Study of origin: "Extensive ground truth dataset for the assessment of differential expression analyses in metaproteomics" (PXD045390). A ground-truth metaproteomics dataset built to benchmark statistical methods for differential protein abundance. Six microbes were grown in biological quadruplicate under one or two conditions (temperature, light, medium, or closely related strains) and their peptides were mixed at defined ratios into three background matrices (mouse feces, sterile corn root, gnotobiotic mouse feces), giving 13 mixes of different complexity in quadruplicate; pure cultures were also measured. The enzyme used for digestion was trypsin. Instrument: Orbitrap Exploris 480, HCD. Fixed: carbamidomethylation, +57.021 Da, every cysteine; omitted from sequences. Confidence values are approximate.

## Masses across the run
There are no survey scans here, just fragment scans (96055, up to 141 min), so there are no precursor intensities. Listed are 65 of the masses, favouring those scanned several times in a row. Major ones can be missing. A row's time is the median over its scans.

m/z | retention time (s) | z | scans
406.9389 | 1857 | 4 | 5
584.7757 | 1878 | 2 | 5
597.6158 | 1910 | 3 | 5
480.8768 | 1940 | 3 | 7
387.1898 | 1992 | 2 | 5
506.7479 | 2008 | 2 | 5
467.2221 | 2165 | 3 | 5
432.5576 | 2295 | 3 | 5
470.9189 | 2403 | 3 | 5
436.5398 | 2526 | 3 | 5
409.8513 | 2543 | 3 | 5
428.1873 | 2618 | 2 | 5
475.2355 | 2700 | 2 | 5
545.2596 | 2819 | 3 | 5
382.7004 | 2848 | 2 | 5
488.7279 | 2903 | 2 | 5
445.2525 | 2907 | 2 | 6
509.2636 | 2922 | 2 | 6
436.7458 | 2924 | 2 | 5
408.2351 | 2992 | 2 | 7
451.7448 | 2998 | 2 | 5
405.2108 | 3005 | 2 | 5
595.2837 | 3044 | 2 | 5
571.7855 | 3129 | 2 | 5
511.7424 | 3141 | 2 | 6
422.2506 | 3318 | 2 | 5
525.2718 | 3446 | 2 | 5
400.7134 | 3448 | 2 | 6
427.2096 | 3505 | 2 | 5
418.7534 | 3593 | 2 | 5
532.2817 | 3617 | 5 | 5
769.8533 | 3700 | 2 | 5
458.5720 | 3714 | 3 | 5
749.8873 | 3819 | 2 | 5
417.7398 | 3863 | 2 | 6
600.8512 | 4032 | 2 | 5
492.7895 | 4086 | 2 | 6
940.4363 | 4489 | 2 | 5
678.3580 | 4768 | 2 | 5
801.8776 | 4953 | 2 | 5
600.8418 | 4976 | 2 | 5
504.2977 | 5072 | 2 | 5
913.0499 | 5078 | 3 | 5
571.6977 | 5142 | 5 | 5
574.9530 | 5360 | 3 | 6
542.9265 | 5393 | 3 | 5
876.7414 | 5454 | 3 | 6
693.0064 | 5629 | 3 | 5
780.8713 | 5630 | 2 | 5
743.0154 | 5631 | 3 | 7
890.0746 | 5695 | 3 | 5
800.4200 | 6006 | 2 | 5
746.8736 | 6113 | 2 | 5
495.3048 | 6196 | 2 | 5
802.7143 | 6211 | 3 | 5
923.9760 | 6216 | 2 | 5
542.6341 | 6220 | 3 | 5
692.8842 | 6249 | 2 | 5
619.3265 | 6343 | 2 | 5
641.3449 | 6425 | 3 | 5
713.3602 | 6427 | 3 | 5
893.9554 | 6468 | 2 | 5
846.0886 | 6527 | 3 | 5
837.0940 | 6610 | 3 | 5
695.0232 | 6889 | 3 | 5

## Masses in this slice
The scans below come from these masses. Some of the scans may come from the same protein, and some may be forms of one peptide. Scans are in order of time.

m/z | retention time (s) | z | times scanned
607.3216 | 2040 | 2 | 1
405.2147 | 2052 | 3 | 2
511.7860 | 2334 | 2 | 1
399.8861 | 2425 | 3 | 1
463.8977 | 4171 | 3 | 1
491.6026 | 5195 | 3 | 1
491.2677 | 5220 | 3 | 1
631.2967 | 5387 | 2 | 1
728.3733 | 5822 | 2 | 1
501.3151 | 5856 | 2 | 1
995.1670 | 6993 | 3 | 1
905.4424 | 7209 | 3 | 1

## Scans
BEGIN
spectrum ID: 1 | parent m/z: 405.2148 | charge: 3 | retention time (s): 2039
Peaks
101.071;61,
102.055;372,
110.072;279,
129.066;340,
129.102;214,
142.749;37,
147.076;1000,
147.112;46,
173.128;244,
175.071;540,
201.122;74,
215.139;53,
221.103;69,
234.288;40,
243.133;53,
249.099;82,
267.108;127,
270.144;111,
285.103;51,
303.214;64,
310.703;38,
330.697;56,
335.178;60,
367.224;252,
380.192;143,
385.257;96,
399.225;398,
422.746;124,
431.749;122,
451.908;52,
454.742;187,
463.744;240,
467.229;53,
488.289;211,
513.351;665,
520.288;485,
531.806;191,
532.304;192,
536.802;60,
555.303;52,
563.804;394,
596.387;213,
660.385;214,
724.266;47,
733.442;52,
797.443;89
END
Top candidate: SSLEHM[Oxidation]PLRK, probability 99%
Explained peaks: 102.055 -> immonium E, 110.072 -> immonium H, 129.102 -> y1-H2O+, 147.076 -> a2+, 147.112 -> y1+, 173.128 -> internal SL-CO, 175.071 -> b2+, 201.122 -> internal SL, 215.139 -> internal LE-CO, 243.133 -> internal LE, 249.099 -> internal EH-H2O, 267.108 -> internal EH, 270.144 -> b3-H2O+, 285.103 -> internal HM[Oxidation], 303.214 -> y2+, 330.697 -> y5++, 367.224 -> y6-CH4SO++, 380.192 -> internal LEH, 399.225 -> y6++, 431.749 -> y7-CH4SO++, 454.742 -> y7-H2O++, 463.744 -> y7++, 488.289 -> y8-CH4SO++, 513.351 -> y4+, 520.288 -> y8++, 531.806 -> y9-CH4SO++, 532.304 -> y9-CH4SO++ isotope, 563.804 -> y9++, 596.387 -> y5-CH4SO+, 660.385 -> y5+, 733.442 -> y6-CH4SO+, 797.443 -> y6+

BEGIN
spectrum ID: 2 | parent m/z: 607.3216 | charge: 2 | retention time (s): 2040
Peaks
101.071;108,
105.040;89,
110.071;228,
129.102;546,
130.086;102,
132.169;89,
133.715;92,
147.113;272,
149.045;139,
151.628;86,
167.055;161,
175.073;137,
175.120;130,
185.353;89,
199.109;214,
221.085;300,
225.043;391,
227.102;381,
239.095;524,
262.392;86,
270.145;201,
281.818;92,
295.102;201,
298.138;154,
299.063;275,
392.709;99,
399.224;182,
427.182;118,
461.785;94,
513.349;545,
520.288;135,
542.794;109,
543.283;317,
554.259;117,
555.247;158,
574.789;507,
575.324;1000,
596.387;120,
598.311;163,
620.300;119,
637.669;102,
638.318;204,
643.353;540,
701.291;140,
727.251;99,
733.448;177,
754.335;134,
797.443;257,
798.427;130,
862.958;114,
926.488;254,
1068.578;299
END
The same neutral mass as scan 1, at another charge and at about the same time. Recurring here: that scan's b2+, y1+, y4+, y6+, y6++ and y8++.
Top candidate: SSLEHM[Oxidation]PLRK, probability 99%
Explained peaks: 110.071 -> immonium H, 129.102 -> y1-H2O+, 130.086 -> y1-NH3+, 147.113 -> y1+, 175.073 -> b2+, 270.145 -> b3-H2O+, 399.224 -> y6++, 513.349 -> y4+, 520.288 -> y8++, 554.259 -> b5+, 575.324 -> precursor-CH4SO++, 596.387 -> y5-CH4SO+, 598.311 -> precursor-H2O++, 643.353 -> y5-NH3+, 701.291 -> b6+, 733.448 -> y6-CH4SO+, 797.443 -> y6+, 926.488 -> y7+

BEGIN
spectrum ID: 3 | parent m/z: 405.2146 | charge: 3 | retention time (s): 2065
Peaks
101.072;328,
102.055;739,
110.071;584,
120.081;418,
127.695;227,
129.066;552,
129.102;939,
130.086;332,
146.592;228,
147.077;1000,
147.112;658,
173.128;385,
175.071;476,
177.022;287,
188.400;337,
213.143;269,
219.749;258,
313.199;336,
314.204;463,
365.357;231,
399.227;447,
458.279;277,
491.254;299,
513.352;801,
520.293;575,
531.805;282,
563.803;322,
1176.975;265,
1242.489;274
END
Same precursor as scan 1 and at about the same time. The peaks in common include scan 1's b2+, y1+, y4+, y6++, y8++ and y9++.
Top candidate: SSLEHM[Oxidation]PLRK, probability 99%
Explained peaks: 102.055 -> immonium E, 110.071 -> immonium H, 129.102 -> y1-H2O+, 130.086 -> y1-NH3+, 147.077 -> a2+, 147.112 -> y1+, 175.071 -> b2+, 399.227 -> y6++, 513.352 -> y4+, 520.293 -> y8++, 531.805 -> y9-CH4SO++, 563.803 -> y9++

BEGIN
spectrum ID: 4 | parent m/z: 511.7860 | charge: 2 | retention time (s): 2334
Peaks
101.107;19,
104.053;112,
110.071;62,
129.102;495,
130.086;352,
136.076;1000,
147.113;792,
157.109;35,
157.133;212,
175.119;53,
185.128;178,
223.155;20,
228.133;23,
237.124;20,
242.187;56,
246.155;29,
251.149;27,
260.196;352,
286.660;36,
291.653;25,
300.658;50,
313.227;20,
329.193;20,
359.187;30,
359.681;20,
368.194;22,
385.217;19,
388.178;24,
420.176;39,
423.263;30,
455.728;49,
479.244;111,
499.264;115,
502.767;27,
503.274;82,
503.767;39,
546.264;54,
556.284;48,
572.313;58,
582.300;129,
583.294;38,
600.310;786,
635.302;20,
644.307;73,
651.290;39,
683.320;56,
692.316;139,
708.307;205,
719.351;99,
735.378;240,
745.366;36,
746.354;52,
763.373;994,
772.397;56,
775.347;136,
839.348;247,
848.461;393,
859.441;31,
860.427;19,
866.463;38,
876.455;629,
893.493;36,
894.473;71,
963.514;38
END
Top candidate: REVNTYLK, probability 99%
Explained peaks: 101.107 -> immonium K, 129.102 -> y1-H2O+, 130.086 -> y1-NH3+, 136.076 -> immonium Y, 147.113 -> y1+, 242.187 -> y2-H2O+, 260.196 -> y2+, 291.653 -> b5-H2O++, 300.658 -> b5++, 368.194 -> b3-NH3+, 385.217 -> b3+, 423.263 -> y3+, 499.264 -> b4+, 503.274 -> precursor-NH3++, 572.313 -> a5+, 582.300 -> b5-H2O+, 600.310 -> b5+, 735.378 -> a6+, 745.366 -> b6-H2O+, 746.354 -> b6-NH3+, 763.373 -> b6+, 848.461 -> a7+, 866.463 -> y7+, 876.455 -> b7+

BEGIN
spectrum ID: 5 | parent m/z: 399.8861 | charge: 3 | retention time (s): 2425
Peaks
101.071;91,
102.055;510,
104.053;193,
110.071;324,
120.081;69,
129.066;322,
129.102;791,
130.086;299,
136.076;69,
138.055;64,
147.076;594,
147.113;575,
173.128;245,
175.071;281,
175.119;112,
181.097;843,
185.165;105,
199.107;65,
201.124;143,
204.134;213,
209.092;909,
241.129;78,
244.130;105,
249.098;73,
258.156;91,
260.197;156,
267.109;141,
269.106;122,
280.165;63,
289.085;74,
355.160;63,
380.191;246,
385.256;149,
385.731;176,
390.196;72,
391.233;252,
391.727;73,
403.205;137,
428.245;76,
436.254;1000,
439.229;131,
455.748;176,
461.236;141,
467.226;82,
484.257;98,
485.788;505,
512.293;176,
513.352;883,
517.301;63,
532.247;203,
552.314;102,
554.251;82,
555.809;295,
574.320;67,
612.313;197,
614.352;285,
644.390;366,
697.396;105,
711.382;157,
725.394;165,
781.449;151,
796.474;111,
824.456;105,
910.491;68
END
Compared with scan 3, this peptide measures about 15.99 Da lighter. Shared peaks include that scan's b2+, y1+ and y4+. Shifted by that mass, divided by the ion's charge: that scan's y6++ to 391.233, y8++ to 512.293, y9++ to 555.809.
Top candidate: SSLEHMPLRK, probability 99%
Explained peaks: 102.055 -> immonium E, 104.053 -> immonium M, 110.071 -> immonium H, 129.102 -> y1-H2O+, 130.086 -> y1-NH3+, 147.076 -> a2+, 147.113 -> y1+, 175.071 -> b2+, 380.191 -> internal LEH, 391.233 -> y6++, 455.748 -> y7++, 467.226 -> internal SLEH, 512.293 -> y8++, 513.352 -> y4+, 554.251 -> b5+, 555.809 -> y9++, 644.390 -> y5+, 781.449 -> y6+, 910.491 -> y7+

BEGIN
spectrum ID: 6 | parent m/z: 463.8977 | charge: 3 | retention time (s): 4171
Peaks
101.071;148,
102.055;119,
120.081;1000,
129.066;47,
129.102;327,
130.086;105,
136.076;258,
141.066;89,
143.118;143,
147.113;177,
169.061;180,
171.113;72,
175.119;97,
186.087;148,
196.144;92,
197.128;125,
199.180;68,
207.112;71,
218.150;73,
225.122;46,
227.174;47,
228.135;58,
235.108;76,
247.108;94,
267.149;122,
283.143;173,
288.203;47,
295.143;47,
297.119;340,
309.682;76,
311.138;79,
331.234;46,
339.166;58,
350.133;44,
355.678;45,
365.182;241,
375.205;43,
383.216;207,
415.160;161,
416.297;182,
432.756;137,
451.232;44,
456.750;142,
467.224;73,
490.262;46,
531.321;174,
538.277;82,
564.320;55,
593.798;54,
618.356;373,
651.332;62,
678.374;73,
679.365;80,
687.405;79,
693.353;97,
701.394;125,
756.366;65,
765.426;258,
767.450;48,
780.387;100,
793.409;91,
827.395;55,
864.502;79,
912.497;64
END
Top candidate: EGQYFFSDIRK, probability 99%
Explained peaks: 101.071 -> immonium Q, 102.055 -> a1+, 120.081 -> immonium F, 129.102 -> y1-H2O+, 130.086 -> y1-NH3+, 136.076 -> immonium Y, 147.113 -> y1+, 169.061 -> b2-H2O+, 186.087 -> internal GQ, 207.112 -> internal FS-CO, 235.108 -> internal FS, 267.149 -> internal FF-CO, 283.143 -> internal YF-CO, 295.143 -> internal FF, 297.119 -> b3-H2O+, 309.682 -> y5++, 311.138 -> internal YF, 350.133 -> internal FSD, 383.216 -> y6++, 416.297 -> y3+, 456.750 -> y7++, 531.321 -> y4+, 538.277 -> y8++, 593.798 -> y9-NH3++, 618.356 -> y5+, 765.426 -> y6+, 912.497 -> y7+

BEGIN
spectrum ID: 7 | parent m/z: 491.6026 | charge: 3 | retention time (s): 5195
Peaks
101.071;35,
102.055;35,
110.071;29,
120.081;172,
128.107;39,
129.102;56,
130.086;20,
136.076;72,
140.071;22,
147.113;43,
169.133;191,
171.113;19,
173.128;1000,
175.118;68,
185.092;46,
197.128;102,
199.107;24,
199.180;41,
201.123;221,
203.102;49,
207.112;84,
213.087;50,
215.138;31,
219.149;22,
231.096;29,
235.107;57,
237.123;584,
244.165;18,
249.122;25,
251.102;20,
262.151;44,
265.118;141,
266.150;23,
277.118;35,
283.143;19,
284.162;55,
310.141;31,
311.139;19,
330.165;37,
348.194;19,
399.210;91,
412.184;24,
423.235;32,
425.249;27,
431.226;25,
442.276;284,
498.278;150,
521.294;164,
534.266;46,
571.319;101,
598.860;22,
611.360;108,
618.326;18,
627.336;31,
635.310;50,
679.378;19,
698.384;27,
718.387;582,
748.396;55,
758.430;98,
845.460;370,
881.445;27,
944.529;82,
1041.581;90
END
Top candidate: SIETPVSFIVHSR at M+1, probability 99%
Explained peaks: 102.055 -> immonium E, 110.071 -> immonium H, 120.081 -> immonium F, 169.133 -> internal PV-CO, 171.113 -> internal TP-CO, 173.128 -> a2+, 175.118 -> y1+, 197.128 -> internal PV, 199.107 -> internal TP, 201.123 -> b2+, 203.102 -> internal ET-CO, 207.112 -> internal SF-CO, 213.087 -> internal ET-H2O, 231.096 -> internal ET, 235.107 -> internal SF, 262.151 -> y2+, 266.150 -> internal PVS-H2O, 284.162 -> internal PVS, 330.165 -> b3+, 348.194 -> internal SFI, 399.210 -> y3+, 423.235 -> y7++, 431.226 -> internal PVSF, 498.278 -> y4+, 521.294 -> y9++, 611.360 -> y5+, 627.336 -> b6+, 758.430 -> y6+, 845.460 -> y7+, 944.529 -> y8+, 1041.581 -> y9+

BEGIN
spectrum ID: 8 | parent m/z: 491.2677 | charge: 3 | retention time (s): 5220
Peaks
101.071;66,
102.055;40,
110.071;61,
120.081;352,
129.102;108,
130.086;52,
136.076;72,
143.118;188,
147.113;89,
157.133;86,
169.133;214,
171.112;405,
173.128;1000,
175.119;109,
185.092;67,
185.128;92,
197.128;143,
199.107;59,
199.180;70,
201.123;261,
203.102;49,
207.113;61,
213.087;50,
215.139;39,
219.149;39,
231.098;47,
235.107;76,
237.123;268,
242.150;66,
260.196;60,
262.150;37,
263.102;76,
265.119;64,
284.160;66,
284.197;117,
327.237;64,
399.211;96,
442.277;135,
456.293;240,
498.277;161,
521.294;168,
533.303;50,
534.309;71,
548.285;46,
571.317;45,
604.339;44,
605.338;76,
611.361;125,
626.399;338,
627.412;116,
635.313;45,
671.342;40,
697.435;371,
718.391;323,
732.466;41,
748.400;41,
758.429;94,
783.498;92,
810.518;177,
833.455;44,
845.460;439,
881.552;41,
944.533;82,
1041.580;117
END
Top candidate: SIETPVSFIVHSR, probability 99%
Explained peaks: 102.055 -> immonium E, 110.071 -> immonium H, 120.081 -> immonium F, 173.128 -> a2+, 175.119 -> y1+, 201.123 -> b2+, 262.150 -> y2+, 284.160 -> internal PVS, 399.211 -> y3+, 498.277 -> y4+, 521.294 -> y9++, 611.361 -> y5+, 758.429 -> y6+, 845.460 -> y7+, 944.533 -> y8+, 1041.580 -> y9+
Likely also present: VALAGLPIAR, charge 2, m/z 490.82; its peaks: 171.112 -> b2+, 284.197 -> b3+, 456.293 -> y4+, 626.399 -> y6+, 697.435 -> y7+, 810.518 -> y8+, 881.552 -> y9+

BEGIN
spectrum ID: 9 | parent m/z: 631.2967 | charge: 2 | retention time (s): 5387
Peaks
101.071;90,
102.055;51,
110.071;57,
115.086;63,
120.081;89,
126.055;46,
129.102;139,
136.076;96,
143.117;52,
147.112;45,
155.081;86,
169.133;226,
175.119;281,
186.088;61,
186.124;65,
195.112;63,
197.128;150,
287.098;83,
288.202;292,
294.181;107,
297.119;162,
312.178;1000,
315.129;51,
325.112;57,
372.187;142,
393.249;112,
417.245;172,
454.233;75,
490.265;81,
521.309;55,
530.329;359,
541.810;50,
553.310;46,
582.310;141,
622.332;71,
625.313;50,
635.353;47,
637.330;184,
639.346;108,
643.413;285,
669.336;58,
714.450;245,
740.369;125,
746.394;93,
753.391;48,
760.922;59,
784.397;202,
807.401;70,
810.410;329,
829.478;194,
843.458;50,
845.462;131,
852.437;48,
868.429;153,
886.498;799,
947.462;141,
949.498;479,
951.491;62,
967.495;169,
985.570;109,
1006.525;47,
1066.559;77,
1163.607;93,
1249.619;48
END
Against scan 6, this peptide measures about 128.09 Da lighter. Moved by the same mass: scan 6's y3+ to 288.202 (y2+ here), y5+ to 490.265 (y4+ here), y6+ to 637.330 (y5+ here), y7+ to 784.397 (y6+ here).
Top candidate: EGQYFFSDIR, probability 99%
Explained peaks: 101.071 -> immonium Q, 102.055 -> a1+, 120.081 -> immonium F, 136.076 -> immonium Y, 175.119 -> y1+, 288.202 -> y2+, 297.119 -> b3-H2O+, 315.129 -> b3+, 490.265 -> y4+, 637.330 -> y5+, 784.397 -> y6+, 947.462 -> y7+
Likely also present: GKGEPGIGGGPVGDALIEIR, charge 3, m/z 631.35; its peaks: 186.124 -> b2+, 372.187 -> b4+, 417.245 -> y3+, 530.329 -> y4+, 639.346 -> b7+, 643.413 -> y5+, 714.450 -> y6+, 753.391 -> b9+, 810.410 -> b10+, 829.478 -> y7+, 886.498 -> y8+, 985.570 -> y9+, 1006.525 -> b12+, 1249.619 -> b15+

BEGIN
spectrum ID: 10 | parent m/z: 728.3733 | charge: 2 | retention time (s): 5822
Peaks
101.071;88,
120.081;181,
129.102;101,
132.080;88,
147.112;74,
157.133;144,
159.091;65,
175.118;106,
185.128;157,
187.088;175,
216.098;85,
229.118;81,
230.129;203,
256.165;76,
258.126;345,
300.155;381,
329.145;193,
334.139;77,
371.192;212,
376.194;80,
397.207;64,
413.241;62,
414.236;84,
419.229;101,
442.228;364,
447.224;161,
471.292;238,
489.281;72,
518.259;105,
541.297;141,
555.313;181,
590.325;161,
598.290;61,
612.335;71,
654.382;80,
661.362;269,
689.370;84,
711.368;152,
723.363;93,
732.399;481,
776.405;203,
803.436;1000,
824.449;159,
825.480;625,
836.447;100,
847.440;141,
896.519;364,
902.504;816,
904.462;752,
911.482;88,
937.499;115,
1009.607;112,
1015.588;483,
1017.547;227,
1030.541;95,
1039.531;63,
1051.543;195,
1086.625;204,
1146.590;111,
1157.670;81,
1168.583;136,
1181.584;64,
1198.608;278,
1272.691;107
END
Top candidate: AWFNTLNEAYVK, probability 80% / AWFNTINEAYVK, probability 5%
Mass alone cannot separate the I and L versions.
Explained peaks (best match): 120.081 -> immonium F, 129.102 -> y1-H2O+, 147.112 -> y1+, 159.091 -> immonium W, 230.129 -> a2+, 258.126 -> b2+, 723.363 -> y6+, 836.447 -> y7+, 937.499 -> y8+, 1051.543 -> y9+, 1181.584 -> y10-NH3+, 1198.608 -> y10+
Likely also present: IADAALVAAATLSNR, charge 2, m/z 728.91; its peaks: 175.118 -> y1+, 185.128 -> b2+, 300.155 -> b3+, 371.192 -> b4+, 376.194 -> y3+, 442.228 -> b5+, 489.281 -> y4+, 555.313 -> b6+, 590.325 -> y5+, 654.382 -> b7+, 661.362 -> y6+, 732.399 -> y7+, 803.436 -> y8+, 902.504 -> y9+, 1015.588 -> y10+, 1086.625 -> y11+, 1272.691 -> y13+

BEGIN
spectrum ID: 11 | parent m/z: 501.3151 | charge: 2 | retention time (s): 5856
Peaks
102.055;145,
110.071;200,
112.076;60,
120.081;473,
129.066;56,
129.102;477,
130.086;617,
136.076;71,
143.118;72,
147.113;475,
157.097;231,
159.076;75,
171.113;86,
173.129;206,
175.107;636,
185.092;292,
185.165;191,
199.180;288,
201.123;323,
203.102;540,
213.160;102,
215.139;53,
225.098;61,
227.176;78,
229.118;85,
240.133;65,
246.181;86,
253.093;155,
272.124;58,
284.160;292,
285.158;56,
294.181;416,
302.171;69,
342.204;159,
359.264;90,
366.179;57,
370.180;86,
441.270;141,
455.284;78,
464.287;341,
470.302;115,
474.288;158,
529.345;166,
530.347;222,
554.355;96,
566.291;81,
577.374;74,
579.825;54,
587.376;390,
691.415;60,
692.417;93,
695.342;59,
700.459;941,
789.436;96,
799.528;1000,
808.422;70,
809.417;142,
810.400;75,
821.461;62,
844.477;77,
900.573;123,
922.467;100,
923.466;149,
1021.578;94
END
Top candidate: TTVLLDLVK, probability 99%
Explained peaks: 129.102 -> y1-H2O+, 130.086 -> y1-NH3+, 147.113 -> y1+, 173.129 -> internal TV-CO, 175.107 -> a2+, 185.092 -> b2-H2O+, 185.165 -> internal VL-CO, 201.123 -> internal TV, 203.102 -> b2+, 213.160 -> internal VL, 229.118 -> internal LD, 246.181 -> y2+, 284.160 -> b3-H2O+, 302.171 -> b3+, 359.264 -> y3+, 441.270 -> internal VLLD, 455.284 -> internal LLDL, 474.288 -> y4+, 587.376 -> y5+, 700.459 -> y6+, 799.528 -> y7+, 900.573 -> y8+
Likely also present: LLDHSLENIGIFK, charge 3, m/z 500.28; its peaks: 227.176 -> b2+, 294.181 -> y2+, 342.204 -> b3+, 464.287 -> y4+, 566.291 -> b5+, 577.374 -> y5+, 691.415 -> y6+, 808.422 -> b7+, 922.467 -> b8+

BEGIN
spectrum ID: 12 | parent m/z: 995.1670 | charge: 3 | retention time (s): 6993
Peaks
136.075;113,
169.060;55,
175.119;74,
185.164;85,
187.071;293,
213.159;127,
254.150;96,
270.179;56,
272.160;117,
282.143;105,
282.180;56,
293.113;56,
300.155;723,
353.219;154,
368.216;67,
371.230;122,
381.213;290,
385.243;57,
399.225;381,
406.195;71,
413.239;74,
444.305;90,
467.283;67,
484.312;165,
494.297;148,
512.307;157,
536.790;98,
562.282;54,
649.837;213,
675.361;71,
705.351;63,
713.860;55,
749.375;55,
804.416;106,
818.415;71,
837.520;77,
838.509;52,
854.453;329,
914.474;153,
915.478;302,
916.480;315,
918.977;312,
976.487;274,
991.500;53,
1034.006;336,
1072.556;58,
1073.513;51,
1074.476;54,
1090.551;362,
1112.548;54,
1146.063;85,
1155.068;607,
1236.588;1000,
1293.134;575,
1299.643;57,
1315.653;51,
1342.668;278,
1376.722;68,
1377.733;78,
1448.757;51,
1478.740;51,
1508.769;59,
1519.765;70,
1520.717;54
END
Top candidate: EGIVLYELDDEPLAQPEPLSSEDRLR, probability 99%
Explained peaks: 136.075 -> immonium Y, 169.060 -> b2-H2O+, 175.119 -> y1+, 185.164 -> internal IV-CO, 187.071 -> b2+, 213.159 -> internal IV, 270.179 -> internal GIV, 272.160 -> a3+, 282.143 -> b3-H2O+, 282.180 -> internal PLA, 293.113 -> internal YE, 300.155 -> b3+, 371.230 -> a4+, 381.213 -> b4-H2O+, 399.225 -> b4+, 406.195 -> internal LYE, 444.305 -> y3+, 484.312 -> a5+, 494.297 -> b5-H2O+, 512.307 -> b5+, 536.790 -> y9++, 649.837 -> y11++, 675.361 -> b6+, 705.351 -> y12-NH3++, 713.860 -> y12++, 749.375 -> y13++, 804.416 -> b7+, 854.453 -> y15++, 918.977 -> y16++, 976.487 -> y17++, 1034.006 -> y18++, 1072.556 -> y9+, 1090.551 -> y19++, 1146.063 -> y20-H2O++, 1155.068 -> y20++, 1236.588 -> y21++, 1293.134 -> y22++, 1342.668 -> y23++

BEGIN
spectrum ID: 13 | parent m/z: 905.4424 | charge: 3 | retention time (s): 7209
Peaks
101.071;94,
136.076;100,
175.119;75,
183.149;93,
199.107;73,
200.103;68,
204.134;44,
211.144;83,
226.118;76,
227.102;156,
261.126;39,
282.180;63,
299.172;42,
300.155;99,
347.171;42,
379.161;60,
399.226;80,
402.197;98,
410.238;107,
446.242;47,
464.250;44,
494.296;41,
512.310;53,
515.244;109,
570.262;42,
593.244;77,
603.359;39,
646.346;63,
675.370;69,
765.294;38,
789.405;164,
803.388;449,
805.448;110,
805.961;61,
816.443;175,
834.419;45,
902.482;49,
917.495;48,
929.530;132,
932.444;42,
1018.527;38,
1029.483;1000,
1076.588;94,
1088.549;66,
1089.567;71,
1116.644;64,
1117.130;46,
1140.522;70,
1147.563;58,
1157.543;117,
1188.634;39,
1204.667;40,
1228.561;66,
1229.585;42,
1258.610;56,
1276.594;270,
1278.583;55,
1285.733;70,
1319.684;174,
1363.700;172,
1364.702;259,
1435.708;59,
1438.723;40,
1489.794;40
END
Against scan 12, the neutral mass is about 269.17 Da lighter. The peaks in common include that scan's b3+, b4+, b5+, b6+ and y1+. Moved by the same mass, divided by the ion's charge: scan 12's y9+ to 803.388 (y7+ here), y9++ to 402.197 (y7++ here), y11++ to 515.244 (y9++ here).
Top candidate: EGIVLYELDDEPLAQPEPLSSEDR, probability 99%
Explained peaks: 101.071 -> immonium Q, 136.076 -> immonium Y, 175.119 -> y1+, 183.149 -> internal PL-CO, 199.107 -> internal EP-CO, 200.103 -> internal AQ, 211.144 -> internal PL, 226.118 -> internal QP, 227.102 -> internal EP, 282.180 -> internal PLA, 300.155 -> b3+, 399.226 -> b4+, 402.197 -> y7++, 410.238 -> internal PLAQ, 494.296 -> b5-H2O+, 512.310 -> b5+, 515.244 -> y9++, 675.370 -> b6+, 803.388 -> y7+, 917.495 -> b8+, 1029.483 -> y9+, 1140.522 -> y10-NH3+, 1157.543 -> y10+, 1276.594 -> b11+, 1438.723 -> y13+

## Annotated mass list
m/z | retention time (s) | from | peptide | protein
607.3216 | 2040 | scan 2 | SSLEHM[Oxidation]PLRK | Nucleotidyltransferase (Q1ML88)
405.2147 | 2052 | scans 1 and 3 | SSLEHM[Oxidation]PLRK | Nucleotidyltransferase (Q1ML88)
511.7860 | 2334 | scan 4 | REVNTYLK | Nucleotidyltransferase (Q1ML88)
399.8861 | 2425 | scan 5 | SSLEHMPLRK | Nucleotidyltransferase (Q1ML88)
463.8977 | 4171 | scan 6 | EGQYFFSDIRK | Nucleotidyltransferase (Q1ML88)
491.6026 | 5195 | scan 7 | SIETPVSFIVHSR at M+1 | Nucleotidyltransferase (Q1ML88)
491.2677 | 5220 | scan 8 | SIETPVSFIVHSR | Nucleotidyltransferase (Q1ML88)
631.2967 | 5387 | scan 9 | EGQYFFSDIR | Nucleotidyltransferase (Q1ML88)
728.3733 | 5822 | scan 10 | AWFNTLNEAYVK (I or L uncertain) | Nucleotidyltransferase (Q1ML88)
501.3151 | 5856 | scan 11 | TTVLLDLVK | Nucleotidyltransferase (Q1ML88)
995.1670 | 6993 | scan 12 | EGIVLYELDDEPLAQPEPLSSEDRLR | Nucleotidyltransferase (Q1ML88)
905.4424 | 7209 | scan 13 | EGIVLYELDDEPLAQPEPLSSEDR | Nucleotidyltransferase (Q1ML88)

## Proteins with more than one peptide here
- Scans 1, 2, 3, 4, 5, 6, 7, 8, 9, 10, 11, 12 and 13: 9 peptides of Nucleotidyltransferase (RL0771, Q1ML88, Rhizobium johnstonii). These scans cover residues 20-29, 119-176, 270-281 and 302-310 of its 337 residues.